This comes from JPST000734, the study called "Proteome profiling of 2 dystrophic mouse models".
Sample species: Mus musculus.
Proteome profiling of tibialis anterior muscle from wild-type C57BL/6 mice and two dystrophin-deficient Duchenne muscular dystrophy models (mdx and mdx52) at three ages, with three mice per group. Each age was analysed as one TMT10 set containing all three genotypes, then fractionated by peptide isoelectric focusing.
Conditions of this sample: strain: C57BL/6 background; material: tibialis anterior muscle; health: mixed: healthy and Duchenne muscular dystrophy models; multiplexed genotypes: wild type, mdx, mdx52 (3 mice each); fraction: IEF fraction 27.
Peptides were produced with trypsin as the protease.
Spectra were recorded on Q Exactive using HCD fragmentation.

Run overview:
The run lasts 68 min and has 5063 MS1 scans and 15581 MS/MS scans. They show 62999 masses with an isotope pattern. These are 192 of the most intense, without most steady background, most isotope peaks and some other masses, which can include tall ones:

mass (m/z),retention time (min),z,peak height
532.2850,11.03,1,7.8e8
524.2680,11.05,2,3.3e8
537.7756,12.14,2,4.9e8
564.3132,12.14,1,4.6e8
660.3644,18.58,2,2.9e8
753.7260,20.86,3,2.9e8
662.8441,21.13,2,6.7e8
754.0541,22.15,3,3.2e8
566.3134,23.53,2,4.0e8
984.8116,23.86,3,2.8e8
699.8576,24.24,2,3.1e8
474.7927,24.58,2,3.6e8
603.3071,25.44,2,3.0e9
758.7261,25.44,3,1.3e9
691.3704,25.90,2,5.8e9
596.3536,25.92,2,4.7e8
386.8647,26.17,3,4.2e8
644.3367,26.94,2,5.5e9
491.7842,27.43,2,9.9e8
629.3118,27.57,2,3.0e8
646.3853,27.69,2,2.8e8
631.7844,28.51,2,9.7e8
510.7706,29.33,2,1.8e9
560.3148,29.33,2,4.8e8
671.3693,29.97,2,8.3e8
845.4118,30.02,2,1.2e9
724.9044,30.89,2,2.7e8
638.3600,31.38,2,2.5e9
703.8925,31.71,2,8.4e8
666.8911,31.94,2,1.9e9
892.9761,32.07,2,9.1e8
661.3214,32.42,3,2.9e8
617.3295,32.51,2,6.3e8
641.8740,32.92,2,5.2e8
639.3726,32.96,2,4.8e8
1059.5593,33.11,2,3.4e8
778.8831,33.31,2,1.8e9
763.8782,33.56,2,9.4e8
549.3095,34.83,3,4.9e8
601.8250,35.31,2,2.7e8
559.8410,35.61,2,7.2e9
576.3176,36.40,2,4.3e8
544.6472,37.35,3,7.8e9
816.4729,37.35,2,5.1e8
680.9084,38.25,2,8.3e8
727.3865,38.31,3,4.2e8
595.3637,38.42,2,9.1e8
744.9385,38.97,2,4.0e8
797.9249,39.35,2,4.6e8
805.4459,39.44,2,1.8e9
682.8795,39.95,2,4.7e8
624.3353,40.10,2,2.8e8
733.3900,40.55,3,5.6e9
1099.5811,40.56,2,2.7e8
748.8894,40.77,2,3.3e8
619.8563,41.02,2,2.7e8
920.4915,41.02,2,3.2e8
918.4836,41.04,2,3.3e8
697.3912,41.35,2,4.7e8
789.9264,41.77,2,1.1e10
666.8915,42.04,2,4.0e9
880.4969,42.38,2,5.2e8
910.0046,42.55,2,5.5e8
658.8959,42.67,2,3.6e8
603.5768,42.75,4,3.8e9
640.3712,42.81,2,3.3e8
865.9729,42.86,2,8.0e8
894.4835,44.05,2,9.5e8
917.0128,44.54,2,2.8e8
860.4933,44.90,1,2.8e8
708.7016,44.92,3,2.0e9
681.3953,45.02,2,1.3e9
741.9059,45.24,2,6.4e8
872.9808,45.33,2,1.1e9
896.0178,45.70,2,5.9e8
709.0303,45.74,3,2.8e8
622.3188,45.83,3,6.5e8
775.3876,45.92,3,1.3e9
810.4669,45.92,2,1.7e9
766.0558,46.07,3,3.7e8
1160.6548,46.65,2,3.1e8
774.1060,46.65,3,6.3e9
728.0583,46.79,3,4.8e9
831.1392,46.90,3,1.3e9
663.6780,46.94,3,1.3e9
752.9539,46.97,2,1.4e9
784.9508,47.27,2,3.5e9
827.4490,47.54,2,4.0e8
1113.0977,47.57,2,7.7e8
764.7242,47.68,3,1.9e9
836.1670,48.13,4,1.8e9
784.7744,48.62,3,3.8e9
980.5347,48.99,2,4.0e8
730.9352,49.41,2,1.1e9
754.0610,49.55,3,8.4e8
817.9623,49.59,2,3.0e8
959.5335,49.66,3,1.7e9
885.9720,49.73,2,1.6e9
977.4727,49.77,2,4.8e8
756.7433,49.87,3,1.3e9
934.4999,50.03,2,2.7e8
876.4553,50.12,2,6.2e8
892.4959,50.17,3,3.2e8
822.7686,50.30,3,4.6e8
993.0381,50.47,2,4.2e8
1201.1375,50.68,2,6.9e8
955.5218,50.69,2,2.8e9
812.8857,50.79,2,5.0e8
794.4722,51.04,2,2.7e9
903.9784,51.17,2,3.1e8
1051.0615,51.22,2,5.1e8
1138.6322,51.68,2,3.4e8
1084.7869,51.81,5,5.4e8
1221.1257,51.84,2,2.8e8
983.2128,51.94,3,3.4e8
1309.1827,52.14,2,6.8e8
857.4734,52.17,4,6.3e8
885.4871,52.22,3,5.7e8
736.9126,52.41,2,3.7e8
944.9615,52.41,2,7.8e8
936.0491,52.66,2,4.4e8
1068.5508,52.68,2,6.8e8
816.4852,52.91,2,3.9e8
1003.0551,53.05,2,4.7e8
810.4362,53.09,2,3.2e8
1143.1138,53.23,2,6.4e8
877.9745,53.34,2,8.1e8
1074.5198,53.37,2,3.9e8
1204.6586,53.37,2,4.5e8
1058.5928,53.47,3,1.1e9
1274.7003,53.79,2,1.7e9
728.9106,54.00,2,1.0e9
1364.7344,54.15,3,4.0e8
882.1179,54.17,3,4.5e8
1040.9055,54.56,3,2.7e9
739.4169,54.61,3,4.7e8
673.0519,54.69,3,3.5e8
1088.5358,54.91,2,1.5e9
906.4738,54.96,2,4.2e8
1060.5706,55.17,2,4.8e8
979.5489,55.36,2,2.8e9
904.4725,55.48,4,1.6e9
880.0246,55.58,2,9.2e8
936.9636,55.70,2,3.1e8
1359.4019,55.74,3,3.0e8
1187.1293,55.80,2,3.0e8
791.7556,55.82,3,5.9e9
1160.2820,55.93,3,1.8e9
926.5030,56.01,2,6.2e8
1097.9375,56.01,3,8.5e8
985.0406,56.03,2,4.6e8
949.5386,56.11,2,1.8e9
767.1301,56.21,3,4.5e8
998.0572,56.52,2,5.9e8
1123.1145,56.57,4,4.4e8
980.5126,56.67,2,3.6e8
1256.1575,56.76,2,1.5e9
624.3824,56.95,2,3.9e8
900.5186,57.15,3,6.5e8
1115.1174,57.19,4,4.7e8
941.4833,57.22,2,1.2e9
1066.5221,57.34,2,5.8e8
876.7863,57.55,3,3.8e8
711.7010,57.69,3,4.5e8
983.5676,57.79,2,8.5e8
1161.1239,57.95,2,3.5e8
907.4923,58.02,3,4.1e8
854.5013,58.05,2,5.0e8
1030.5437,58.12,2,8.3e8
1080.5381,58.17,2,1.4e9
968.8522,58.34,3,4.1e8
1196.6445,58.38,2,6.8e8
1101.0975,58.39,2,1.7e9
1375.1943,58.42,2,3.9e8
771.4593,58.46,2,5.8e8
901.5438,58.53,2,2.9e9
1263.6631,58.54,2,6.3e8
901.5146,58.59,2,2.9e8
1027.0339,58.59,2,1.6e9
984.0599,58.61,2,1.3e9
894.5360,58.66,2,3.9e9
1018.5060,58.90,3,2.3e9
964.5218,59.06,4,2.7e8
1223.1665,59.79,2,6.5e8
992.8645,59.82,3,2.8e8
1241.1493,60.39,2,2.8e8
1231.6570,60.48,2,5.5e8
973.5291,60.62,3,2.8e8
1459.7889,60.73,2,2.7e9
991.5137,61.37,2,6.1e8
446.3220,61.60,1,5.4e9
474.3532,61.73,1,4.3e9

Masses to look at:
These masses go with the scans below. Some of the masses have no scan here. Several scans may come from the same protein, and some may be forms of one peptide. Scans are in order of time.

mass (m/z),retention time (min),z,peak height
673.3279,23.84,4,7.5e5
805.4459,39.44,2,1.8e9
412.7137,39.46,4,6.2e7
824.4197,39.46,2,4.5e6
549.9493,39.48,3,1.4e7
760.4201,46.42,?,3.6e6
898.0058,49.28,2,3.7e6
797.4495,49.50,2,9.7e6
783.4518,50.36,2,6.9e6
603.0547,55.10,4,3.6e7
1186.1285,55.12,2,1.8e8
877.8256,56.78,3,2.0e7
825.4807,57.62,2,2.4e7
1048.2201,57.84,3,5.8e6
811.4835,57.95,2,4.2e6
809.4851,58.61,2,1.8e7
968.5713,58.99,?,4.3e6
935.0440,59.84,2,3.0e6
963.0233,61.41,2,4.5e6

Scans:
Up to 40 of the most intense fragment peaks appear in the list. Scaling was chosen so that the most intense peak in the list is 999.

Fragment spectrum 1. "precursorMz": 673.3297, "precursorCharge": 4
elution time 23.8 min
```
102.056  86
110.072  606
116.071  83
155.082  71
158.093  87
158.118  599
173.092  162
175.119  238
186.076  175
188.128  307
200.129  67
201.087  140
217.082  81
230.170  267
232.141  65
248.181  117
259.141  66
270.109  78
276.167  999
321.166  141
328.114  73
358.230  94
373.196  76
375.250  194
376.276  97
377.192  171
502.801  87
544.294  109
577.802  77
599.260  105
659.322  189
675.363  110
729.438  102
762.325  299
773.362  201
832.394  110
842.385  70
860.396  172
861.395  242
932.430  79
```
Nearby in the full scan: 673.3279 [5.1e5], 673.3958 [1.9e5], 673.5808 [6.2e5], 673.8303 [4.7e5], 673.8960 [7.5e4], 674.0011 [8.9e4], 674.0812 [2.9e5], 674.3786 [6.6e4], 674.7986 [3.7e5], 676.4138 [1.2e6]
Interpretation: (tmt)-QGEDNSHTQDTEDLE(me)K(tmt)DTR
Match confidence: 65%
Other candidates: (tmt)-QGEDNSHTQDTEDLEK(tmt)D(me)TR, 15%; (tmt)-QGEDNSHTQDTE(me)DLEK(tmt)DTR, 5%
The doubt is over which residue is modified.
From: Protein LYRIC (Mtdh, Q80WJ7)
Fragment ions (first sequence):
276.167	y2+
110.072	imm H
230.170	tag ion
175.119	y1+
773.362	b5+
659.322	b4+
860.396	b6+
675.363	y9++
544.294	b3+
729.438	int DLE(me)K(tmt)
358.230	b1+
502.801	y6++
158.093	y1-NH3+
102.056	imm E
217.082	int DT
842.385	b6-H2O+
259.141	y2-NH3+

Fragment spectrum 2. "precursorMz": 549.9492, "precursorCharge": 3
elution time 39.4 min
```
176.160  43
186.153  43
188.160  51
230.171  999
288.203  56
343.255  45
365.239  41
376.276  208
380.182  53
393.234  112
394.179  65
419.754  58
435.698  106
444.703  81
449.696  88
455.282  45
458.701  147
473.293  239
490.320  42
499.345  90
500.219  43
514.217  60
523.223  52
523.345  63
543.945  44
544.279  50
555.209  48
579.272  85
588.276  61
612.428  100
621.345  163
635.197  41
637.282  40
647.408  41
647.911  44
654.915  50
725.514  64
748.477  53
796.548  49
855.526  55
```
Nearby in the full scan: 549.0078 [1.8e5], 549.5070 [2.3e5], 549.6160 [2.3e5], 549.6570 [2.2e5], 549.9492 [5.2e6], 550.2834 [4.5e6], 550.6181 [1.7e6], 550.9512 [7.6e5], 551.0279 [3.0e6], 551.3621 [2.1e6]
Interpretation: (tmt)-YIDQEELNK(tmt), carrying a calcium ion in place of two protons (+37.947 Da) at an undetermined site
Match confidence: 40%
From: Heat shock protein HSP 90-beta (Hsp90ab1, P11499) (or a close relative), if the peptide is right
Fragment ions:
230.171	tag ion
473.293	y2-NH3+
376.276	y1+
393.234	b1+
544.279	precursor-NH3+++
543.945	precursor-H2O+++
490.320	y2+
365.239	a1+

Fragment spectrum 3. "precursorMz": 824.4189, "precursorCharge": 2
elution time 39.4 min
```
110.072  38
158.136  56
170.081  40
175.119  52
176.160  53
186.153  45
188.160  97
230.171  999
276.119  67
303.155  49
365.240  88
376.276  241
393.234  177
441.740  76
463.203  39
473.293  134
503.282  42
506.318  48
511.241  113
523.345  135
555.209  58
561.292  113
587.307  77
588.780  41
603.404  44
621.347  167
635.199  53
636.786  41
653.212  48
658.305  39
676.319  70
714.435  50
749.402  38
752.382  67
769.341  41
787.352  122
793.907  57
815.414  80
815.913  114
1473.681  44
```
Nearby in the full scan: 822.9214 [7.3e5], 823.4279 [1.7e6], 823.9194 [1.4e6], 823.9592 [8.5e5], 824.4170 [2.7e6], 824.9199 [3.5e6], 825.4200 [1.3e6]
Interpretation: (tmt)-YIDQEELNK(tmt) plus a calcium ion in place of two protons (+37.947 Da), site not determined
Match confidence: 90%
From: Heat shock protein HSP 90-beta (Hsp90ab1, P11499) (or a close relative)
Fragment ions:
230.171	tag ion
376.276	y1+
393.234	b1+
621.347	b3+
473.293	y2-NH3+
815.913	precursor-NH3++
365.240	a1+
815.414	precursor-H2O++
714.435	y4-H2O+
506.318	b2+
603.404	y3+
749.402	b4+

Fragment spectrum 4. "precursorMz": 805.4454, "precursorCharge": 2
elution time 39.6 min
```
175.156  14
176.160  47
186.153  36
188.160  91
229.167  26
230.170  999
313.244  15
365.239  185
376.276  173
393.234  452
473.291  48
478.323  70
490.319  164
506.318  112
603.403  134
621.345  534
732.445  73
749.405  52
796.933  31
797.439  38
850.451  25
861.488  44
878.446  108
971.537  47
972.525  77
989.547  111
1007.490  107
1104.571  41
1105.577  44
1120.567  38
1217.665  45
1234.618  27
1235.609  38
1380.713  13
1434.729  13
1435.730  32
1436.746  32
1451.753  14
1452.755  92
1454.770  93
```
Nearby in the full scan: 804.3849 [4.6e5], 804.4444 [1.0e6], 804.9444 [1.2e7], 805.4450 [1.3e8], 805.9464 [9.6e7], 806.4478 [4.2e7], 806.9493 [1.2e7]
Against scan 3, this peptide measures about 37.95 Da lighter. The peaks in common include that scan's b1+, b2+, b3+, b4+, y1+ and y3+.
Interpretation: (tmt)-YIDQEELNK(tmt)
Match confidence: 99%
From: Heat shock protein HSP 90-beta (Hsp90ab1, P11499) (or a close relative)
Fragment ions:
230.170	tag ion
621.345	b3+
393.234	b1+
365.239	a1+
376.276	y1+
490.319	y2+
603.403	y3+
506.318	b2+
989.547	y6+
878.446	b5+
1007.490	b6+
972.525	y6-NH3+
732.445	y4+
478.323	a2+
749.405	b4+
473.291	y2-NH3+
971.537	y6-H2O+
1217.665	y8+
1105.577	y7+ M+1
861.488	y5+
1104.571	y7+
1120.567	b7+
797.439	precursor-NH3++ M+1
796.933	precursor-NH3++
1234.618	b8+
850.451	a5+

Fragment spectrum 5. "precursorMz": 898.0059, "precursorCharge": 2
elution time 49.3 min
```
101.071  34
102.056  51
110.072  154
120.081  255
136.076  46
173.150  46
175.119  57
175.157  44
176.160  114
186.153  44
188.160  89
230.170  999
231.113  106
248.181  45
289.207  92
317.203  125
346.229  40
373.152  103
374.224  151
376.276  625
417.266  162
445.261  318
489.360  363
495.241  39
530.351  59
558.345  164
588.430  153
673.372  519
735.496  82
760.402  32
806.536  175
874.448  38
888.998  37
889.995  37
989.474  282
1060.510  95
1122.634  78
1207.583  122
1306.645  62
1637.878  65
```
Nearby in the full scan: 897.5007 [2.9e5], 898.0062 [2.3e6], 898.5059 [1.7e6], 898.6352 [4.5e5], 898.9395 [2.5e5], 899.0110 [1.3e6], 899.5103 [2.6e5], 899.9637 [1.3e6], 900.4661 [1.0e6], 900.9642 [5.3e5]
Interpretation: (tmt)-SGALN(deam)SNDAFVLK(tmt)
Match confidence: 99%
From: Gelsolin (Gsn, P13020)
Fragment ions:
230.170	tag ion
376.276	y1+
673.372	b5+
489.360	y2+
445.261	b3+
989.474	b8+
120.081	imm F
806.536	y5+
558.345	b4+
417.266	a3+
588.430	y3+
374.224	b2+
317.203	b1+
1207.583	b10+
1060.510	b9+
289.207	a1+
735.496	y4+
1122.634	y8+
1306.645	b11+
530.351	a4+
346.229	a2+
874.448	b7+
888.998	precursor-H2O++
760.402	b6+

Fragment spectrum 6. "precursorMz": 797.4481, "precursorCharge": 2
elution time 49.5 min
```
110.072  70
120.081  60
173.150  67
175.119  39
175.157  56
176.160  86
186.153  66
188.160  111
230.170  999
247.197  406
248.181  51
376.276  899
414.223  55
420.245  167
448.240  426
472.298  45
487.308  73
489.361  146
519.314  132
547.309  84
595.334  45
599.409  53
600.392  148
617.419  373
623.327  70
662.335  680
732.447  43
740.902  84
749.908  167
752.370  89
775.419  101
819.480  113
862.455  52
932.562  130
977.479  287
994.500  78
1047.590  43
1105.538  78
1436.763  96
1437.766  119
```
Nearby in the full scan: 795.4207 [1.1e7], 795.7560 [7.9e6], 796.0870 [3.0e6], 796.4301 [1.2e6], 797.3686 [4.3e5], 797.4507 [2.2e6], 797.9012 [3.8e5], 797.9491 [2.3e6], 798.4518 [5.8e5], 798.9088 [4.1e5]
Interpretation: (tmt)-W(diox)VDISDQLK(tmt)
Match confidence: 90%
From: ADP-ribose pyrophosphatase, mitochondrial (Nudt9, Q8BVU5)
Fragment ions:
230.170	tag ion
376.276	y1+
662.335	b3+
448.240	b1+
617.419	y3+
977.479	b6+
420.245	a1+
600.392	y3-NH3+
489.361	y2+
519.314	a2+
932.562	y6+
819.480	y5+
775.419	b4+
547.309	b2+
1105.538	b7+
599.409	y3-H2O+
862.455	b5+
1047.590	y7+
732.447	y4+

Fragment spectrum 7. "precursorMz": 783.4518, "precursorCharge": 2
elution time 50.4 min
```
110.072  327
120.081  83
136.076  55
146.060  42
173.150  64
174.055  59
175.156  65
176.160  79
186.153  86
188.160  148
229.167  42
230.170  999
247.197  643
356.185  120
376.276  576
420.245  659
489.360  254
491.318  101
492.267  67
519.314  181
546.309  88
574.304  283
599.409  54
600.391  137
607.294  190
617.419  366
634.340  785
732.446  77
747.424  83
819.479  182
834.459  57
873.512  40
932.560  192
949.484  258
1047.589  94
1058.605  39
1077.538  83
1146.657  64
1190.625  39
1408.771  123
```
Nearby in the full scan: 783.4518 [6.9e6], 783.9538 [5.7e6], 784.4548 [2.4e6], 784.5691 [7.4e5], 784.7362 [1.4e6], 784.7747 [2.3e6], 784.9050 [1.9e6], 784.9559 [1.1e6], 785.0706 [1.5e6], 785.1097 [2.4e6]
Relative to scan 6, the neutral mass is about 27.99 Da lighter. The peaks in common include scan 6's y1+, y2+, y3+, y4+, y5+, y6+ and y7+. Moved by the same mass: that scan's b1+ to 420.245, b2+ to 519.314, b3+ to 634.340, b4+ to 747.424, b5+ to 834.459.
Interpretation: (tmt)-W(kyn)VDISDQLK(tmt)
Match confidence: 90%
From: ADP-ribose pyrophosphatase, mitochondrial (Nudt9, Q8BVU5)
Fragment ions:
230.170	tag ion
634.340	b3+
420.245	b1+
376.276	y1+
617.419	y3+
949.484	b6+
489.360	y2+
932.560	y6+
819.479	y5+
519.314	b2+
600.391	y3-NH3+
491.318	a2+
1047.589	y7+
747.424	b4+
1077.538	b7+
732.446	y4+
1146.657	y8+
834.459	b5+
599.409	y3-H2O+
1190.625	b8+

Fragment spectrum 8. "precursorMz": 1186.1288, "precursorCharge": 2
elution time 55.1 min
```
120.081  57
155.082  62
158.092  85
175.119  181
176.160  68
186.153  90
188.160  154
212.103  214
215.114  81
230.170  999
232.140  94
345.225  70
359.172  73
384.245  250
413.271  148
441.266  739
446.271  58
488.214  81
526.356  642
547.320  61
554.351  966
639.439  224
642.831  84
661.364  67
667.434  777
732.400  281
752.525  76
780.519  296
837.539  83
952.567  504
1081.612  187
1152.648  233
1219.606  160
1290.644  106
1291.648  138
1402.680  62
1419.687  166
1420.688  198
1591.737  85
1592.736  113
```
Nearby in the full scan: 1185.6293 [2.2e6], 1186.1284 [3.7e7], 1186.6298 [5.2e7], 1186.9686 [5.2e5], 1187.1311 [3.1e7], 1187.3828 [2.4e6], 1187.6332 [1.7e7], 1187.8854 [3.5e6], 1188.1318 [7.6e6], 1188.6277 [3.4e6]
Interpretation: (tmt)-PGGLLLGDEAPNFEANTTIGR
Match confidence: 99%
From: Peroxiredoxin-6 (Prdx6, O08709)
Fragment ions:
230.170	tag ion
554.351	b4+
667.434	b5+
441.266	b3+
526.356	a4+
952.567	b8+
780.519	b6+
732.400	y7+
384.245	b2+
1152.648	b10+
639.439	a5+
212.103	int PN
1420.688	y13+ M+1
1081.612	b9+
175.119	y1+
1419.687	y13+
1219.606	y11+
413.271	a3+
1291.648	y12+ M+1
1592.736	y15+ M+1
1290.644	y12+
232.140	y2+
158.092	y1-NH3+
1591.737	y15+
837.539	b7+
215.114	y2-NH3+
488.214	int PNFE
752.525	a6+
359.172	int PNF
345.225	y3+
661.364	y6+
547.320	y5+
446.271	y4+
120.081	imm F

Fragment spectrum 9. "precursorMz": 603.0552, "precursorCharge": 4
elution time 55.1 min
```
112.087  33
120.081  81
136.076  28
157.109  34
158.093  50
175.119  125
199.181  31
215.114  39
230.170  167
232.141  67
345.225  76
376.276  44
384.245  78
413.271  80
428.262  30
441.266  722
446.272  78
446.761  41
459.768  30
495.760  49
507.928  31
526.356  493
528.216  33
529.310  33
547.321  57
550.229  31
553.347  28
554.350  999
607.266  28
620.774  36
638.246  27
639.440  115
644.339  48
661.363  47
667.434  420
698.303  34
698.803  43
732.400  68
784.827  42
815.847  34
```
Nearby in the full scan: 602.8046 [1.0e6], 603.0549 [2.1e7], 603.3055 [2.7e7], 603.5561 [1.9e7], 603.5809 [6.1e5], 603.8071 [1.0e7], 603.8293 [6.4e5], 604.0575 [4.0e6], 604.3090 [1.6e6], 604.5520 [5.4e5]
Against scan 8, the neutral mass is about 37.95 Da heavier. The peaks in common include scan 8's b5+, y1+, y2+, y3+, y4+, y5+, y6+ and y7+.
Interpretation: (tmt)-PGGLLLGDEAPNFEANTTIGR, carrying a calcium ion in place of two protons (+37.947 Da) at an undetermined site
Match confidence: 90%
From: Peroxiredoxin-6 (Prdx6, O08709)
Fragment ions:
554.350	b4+
441.266	b3+
526.356	a4+
667.434	b5+
230.170	tag ion
175.119	y1+
639.440	a5+
120.081	imm F
413.271	a3+
446.272	y4+
384.245	b2+
345.225	y3+
732.400	y7+
232.141	y2+
547.321	y5+
158.093	y1-NH3+
644.339	y6-NH3+
661.363	y6+
215.114	y2-NH3+
157.109	y1-H2O+
112.087	imm R-NH3
529.310	y5-H2O+
428.262	y4-H2O+

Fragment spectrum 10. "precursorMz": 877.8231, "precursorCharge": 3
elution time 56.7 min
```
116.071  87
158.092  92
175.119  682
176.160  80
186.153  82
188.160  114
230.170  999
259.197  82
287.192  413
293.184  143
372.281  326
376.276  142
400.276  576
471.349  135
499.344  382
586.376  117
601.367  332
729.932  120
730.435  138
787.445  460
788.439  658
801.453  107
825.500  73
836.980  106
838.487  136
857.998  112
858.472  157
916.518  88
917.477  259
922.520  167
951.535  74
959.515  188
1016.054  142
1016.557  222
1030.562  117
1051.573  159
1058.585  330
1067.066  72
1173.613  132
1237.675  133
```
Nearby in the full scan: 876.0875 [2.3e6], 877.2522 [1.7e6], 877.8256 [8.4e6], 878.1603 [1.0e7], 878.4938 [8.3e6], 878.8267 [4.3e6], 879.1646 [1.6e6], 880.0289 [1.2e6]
Interpretation: (tmt)-GLVSSDELAK(tmt)DVTGAEALLER
Match confidence: 99%
From: Spectrin alpha chain, non-erythrocytic 1 (Sptan1, P16546)
Fragment ions:
230.170	tag ion
175.119	y1+
788.439	b6+
400.276	b2+
787.445	b11++
287.192	b1+
499.344	b3+
601.367	y5+
1058.585	y10+
372.281	a2+
917.477	b7+
1016.557	b16++ M+1
959.515	y9+
922.520	y15++
1051.573	b17++
858.472	y8+
1016.054	b16++
730.435	b10++ M+1
471.349	a3+
1173.613	y11+
729.932	b10++
586.376	b4+
1030.562	b8+
857.998	y14++
801.453	y7+
836.980	b12++
158.092	y1-NH3+
259.197	a1+
951.535	b15++
1067.066	y18++

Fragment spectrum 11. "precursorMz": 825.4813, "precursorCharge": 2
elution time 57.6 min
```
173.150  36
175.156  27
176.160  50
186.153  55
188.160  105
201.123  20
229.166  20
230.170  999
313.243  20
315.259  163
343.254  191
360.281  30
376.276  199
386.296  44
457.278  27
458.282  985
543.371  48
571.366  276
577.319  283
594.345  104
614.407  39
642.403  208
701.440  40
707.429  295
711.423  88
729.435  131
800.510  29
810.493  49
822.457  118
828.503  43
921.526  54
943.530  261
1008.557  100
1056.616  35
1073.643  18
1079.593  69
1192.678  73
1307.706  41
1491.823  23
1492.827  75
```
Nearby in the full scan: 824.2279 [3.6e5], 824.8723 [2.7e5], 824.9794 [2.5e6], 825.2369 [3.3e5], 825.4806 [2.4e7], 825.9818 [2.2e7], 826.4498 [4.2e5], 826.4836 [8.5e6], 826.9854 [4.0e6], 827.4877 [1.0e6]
Interpretation: (tmt)-LDLASVDLW(diox)K(tmt)
Match confidence: 90%
From: Cerebral dopamine neurotrophic factor (Cdnf, Q8CC36)
Fragment ions:
230.170	tag ion
458.282	b2+
707.429	y3+
577.319	y2-NH3+
571.366	b3+
943.530	b7+
642.403	b4+
376.276	y1+
343.254	b1+
315.259	a1+
729.435	b5+
822.457	y4+
594.345	y2+
1008.557	y6+
711.423	b5-H2O+
1192.678	y8+
1079.593	y7+
921.526	y5+
810.493	b6-H2O+
543.371	a3+
828.503	b6+
1307.706	y9+
701.440	a5+
614.407	a4+
1056.616	b8+
800.510	a6+

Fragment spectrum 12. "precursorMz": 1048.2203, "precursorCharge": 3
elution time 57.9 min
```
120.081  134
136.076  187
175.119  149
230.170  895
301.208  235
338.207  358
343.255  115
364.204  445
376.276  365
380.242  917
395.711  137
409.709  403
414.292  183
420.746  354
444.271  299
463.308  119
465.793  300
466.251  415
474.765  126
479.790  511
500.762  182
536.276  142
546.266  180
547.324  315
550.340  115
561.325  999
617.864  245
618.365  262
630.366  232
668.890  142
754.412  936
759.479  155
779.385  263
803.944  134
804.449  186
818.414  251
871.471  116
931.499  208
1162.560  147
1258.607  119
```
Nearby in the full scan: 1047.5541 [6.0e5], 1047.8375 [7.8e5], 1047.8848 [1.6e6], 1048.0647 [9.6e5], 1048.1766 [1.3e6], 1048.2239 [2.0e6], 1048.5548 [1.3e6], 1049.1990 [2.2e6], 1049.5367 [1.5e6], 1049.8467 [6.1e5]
Interpretation: (tmt)-K(tmt)GDQAYLTGDVLVM(ox)DELGYLYFR via the M+2 peak
Match confidence: 90%
From: Long-chain fatty acid transport protein 4 (Slc27a4, Q91VE0)
Fragment ions:
561.325	b6++
754.412	b10++
380.242	b3++
230.170	tag ion
479.790	b5++
466.251	y7++
409.709	y6++
444.271	b4++
618.365	b7++ M+1
818.414	y6+
617.864	b7++
931.499	y7+
136.076	imm Y
804.449	b11++ M+1
759.479	b3+
175.119	y1+
803.944	b11++
120.081	imm F
1258.607	y10-CH4SO+

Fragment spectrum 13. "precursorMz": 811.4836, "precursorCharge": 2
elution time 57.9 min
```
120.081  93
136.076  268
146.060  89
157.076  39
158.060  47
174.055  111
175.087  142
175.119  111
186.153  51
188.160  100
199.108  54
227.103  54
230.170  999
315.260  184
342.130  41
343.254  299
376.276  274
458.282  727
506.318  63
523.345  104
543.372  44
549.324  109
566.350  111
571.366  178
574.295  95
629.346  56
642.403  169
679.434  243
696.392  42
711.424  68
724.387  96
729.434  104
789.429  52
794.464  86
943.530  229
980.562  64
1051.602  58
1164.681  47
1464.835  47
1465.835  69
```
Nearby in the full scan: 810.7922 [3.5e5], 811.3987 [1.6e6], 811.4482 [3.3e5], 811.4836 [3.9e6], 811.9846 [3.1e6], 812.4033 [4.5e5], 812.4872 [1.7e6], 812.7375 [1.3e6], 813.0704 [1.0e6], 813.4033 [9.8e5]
Compared with scan 11, the neutral mass is about 28.00 Da lighter. Recurring here: scan 11's b1+, b2+, b3+, b4+, b5+, b7+ and y1+. Moved by the same mass: that scan's y2+ to 566.350, y3+ to 679.434, y4+ to 794.464, y6+ to 980.562, y7+ to 1051.602.
Interpretation: (tmt)-LDLASVDLW(kyn)K(tmt)
Match confidence: 90%
From: Cerebral dopamine neurotrophic factor (Cdnf, Q8CC36)
Fragment ions:
230.170	tag ion
458.282	b2+
343.254	b1+
376.276	y1+
679.434	y3+
943.530	b7+
315.260	a1+
571.366	b3+
642.403	b4+
566.350	y2+
549.324	y2-NH3+
729.434	b5+
794.464	y4+
711.424	b5-H2O+
980.562	y6+
1051.602	y7+
1164.681	y8+
543.372	a3+

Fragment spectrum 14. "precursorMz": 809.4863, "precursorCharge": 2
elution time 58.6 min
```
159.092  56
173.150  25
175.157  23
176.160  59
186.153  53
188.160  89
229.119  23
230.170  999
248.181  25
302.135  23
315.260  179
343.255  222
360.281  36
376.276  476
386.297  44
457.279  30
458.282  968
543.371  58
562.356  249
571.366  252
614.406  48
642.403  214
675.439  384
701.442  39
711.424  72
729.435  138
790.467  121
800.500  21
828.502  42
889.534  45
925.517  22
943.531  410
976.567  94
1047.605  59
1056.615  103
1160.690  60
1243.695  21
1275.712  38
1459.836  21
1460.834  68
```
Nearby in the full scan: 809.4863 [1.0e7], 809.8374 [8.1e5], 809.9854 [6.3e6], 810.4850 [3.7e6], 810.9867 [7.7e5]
Against scan 13, the neutral mass is about 3.99 Da lighter. Recurring here: scan 13's b1+, b2+, b3+, b4+, b5+, b7+ and y1+. Shifted by that mass: scan 13's y2+ to 562.356, y3+ to 675.439, y4+ to 790.467, y6+ to 976.567, y7+ to 1047.605.
Interpretation: (tmt)-LDLASVDLWK(tmt)
Match confidence: 99%
From: Cerebral dopamine neurotrophic factor (Cdnf, Q8CC36)
Fragment ions:
230.170	tag ion
458.282	b2+
376.276	y1+
943.531	b7+
675.439	y3+
571.366	b3+
562.356	y2+
343.255	b1+
642.403	b4+
315.260	a1+
729.435	b5+
790.467	y4+
1056.615	b8+
976.567	y6+
711.424	b5-H2O+
1160.690	y8+
1047.605	y7+
543.371	a3+
159.092	imm W
614.406	a4+
889.534	y5+
828.502	b6+
701.442	a5+
1275.712	y9+
229.119	int DL
302.135	int SVD
925.517	b7-H2O+

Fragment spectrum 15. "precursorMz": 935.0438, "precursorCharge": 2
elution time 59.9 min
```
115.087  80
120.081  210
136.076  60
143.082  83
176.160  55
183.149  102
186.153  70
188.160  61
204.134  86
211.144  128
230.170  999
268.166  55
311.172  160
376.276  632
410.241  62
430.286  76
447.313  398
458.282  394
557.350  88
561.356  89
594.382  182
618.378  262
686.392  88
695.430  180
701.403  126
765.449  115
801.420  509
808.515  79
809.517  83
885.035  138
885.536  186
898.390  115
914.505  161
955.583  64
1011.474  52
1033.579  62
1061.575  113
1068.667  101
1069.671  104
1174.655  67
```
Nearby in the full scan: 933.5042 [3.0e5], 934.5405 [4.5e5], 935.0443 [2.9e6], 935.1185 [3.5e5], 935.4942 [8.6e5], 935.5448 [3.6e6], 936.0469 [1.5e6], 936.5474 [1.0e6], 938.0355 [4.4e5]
Interpretation: (tmt)-K(succ)VEDLFLTFAK(tmt)
Match confidence: 90%
From: Spectrin alpha chain, non-erythrocytic 1 (Sptan1, P16546)
Fragment ions:
230.170	tag ion
376.276	y1+
801.420	b4+
447.313	y2+
458.282	b1+
120.081	imm F
594.382	y3+
695.430	y4+
914.505	b5+
1061.575	b6+
1069.671	y7+ M+1
1068.667	y7+
557.350	b2+
686.392	b3+
808.515	y5+
430.286	a1+
1174.655	b7+
955.583	y6+
1033.579	a6+

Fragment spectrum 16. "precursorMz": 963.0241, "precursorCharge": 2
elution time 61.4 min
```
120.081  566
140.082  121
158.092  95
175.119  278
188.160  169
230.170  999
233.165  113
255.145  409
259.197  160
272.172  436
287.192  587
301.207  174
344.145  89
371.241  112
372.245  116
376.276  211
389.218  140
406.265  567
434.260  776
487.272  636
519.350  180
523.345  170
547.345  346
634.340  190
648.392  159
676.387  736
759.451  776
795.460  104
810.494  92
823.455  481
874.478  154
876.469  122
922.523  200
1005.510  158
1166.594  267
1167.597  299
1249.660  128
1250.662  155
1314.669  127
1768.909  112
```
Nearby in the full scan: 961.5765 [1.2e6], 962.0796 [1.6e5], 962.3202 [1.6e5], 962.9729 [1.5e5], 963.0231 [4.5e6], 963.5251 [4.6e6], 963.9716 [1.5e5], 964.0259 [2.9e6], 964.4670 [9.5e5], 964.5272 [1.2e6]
Interpretation: (tmt)-GFLEFVEDFIQVPR
Match confidence: 99%
From: RNA-binding protein FXR1 (Fxr1, Q61584)
Fragment ions:
230.170	tag ion
434.260	b2+
759.451	y6+
676.387	b4+
287.192	b1+
406.265	a2+
120.081	imm F
823.455	b5+
272.172	y2+
255.145	y2-NH3+
547.345	b3+
1167.597	b8+ M+1
175.119	y1+
1166.594	b8+
922.523	b6+
519.350	a3+
259.197	a1+
648.392	a4+
1250.662	y10+ M+1
874.478	y7+
389.218	int FIQ
1249.660	y10+
371.241	y3+
795.460	a5+
158.092	y1-NH3+
344.145	int VED

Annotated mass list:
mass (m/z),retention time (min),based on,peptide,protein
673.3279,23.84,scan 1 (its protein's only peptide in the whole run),(tmt)-QGEDNSHTQDTEDLE(me)K(tmt)DTR (site uncertain),Mtdh (rests on one peptide)
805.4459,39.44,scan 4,(tmt)-YIDQEELNK(tmt),Hsp90ab1 (or a close relative)
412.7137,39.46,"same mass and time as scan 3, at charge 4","(tmt)-YIDQEELNK(tmt), carrying a calcium ion in place of two protons (+37.947 Da) at an undetermined site",Hsp90ab1 (or a close relative)
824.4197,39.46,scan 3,(tmt)-YIDQEELNK(tmt) with a calcium ion in place of two protons (+37.947 Da); the site is not settled,Hsp90ab1 (or a close relative)
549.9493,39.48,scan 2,(tmt)-YIDQEELNK(tmt) + a calcium ion in place of two protons (+37.947 Da) (site open) (only a guess),"Hsp90ab1 (or a close relative), if the peptide is right"
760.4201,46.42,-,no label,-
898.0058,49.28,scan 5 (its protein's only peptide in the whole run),(tmt)-SGALN(deam)SNDAFVLK(tmt),Gsn (rests on one peptide)
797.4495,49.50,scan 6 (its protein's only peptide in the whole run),(tmt)-W(diox)VDISDQLK(tmt),Nudt9 (rests on one peptide)
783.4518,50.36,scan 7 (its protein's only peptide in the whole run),(tmt)-W(kyn)VDISDQLK(tmt),Nudt9 (rests on one peptide)
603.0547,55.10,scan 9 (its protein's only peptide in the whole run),(tmt)-PGGLLLGDEAPNFEANTTIGR + a calcium ion in place of two protons (+37.947 Da) (site open),Prdx6 (rests on one peptide)
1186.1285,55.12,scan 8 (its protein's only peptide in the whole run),(tmt)-PGGLLLGDEAPNFEANTTIGR,Prdx6 (rests on one peptide)
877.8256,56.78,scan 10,(tmt)-GLVSSDELAK(tmt)DVTGAEALLER,Sptan1
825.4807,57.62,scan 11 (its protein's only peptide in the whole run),(tmt)-LDLASVDLW(diox)K(tmt),Cdnf (rests on one peptide)
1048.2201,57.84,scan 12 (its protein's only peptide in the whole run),(tmt)-K(tmt)GDQAYLTGDVLVM(ox)DELGYLYFR via the M+2 peak,Slc27a4 (rests on one peptide)
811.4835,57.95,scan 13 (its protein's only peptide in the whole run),(tmt)-LDLASVDLW(kyn)K(tmt),Cdnf (rests on one peptide)
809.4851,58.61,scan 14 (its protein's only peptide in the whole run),(tmt)-LDLASVDLWK(tmt),Cdnf (rests on one peptide)
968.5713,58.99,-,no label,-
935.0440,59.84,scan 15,(tmt)-K(succ)VEDLFLTFAK(tmt),Sptan1
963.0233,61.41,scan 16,(tmt)-GFLEFVEDFIQVPR,Fxr1

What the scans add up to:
- Scans 10 and 15: 2 peptides of Spectrin alpha chain, non-erythrocytic 1 (Sptan1, P16546). These scans cover residues 1360-1380 and 2088-2098 of its 2472 residues.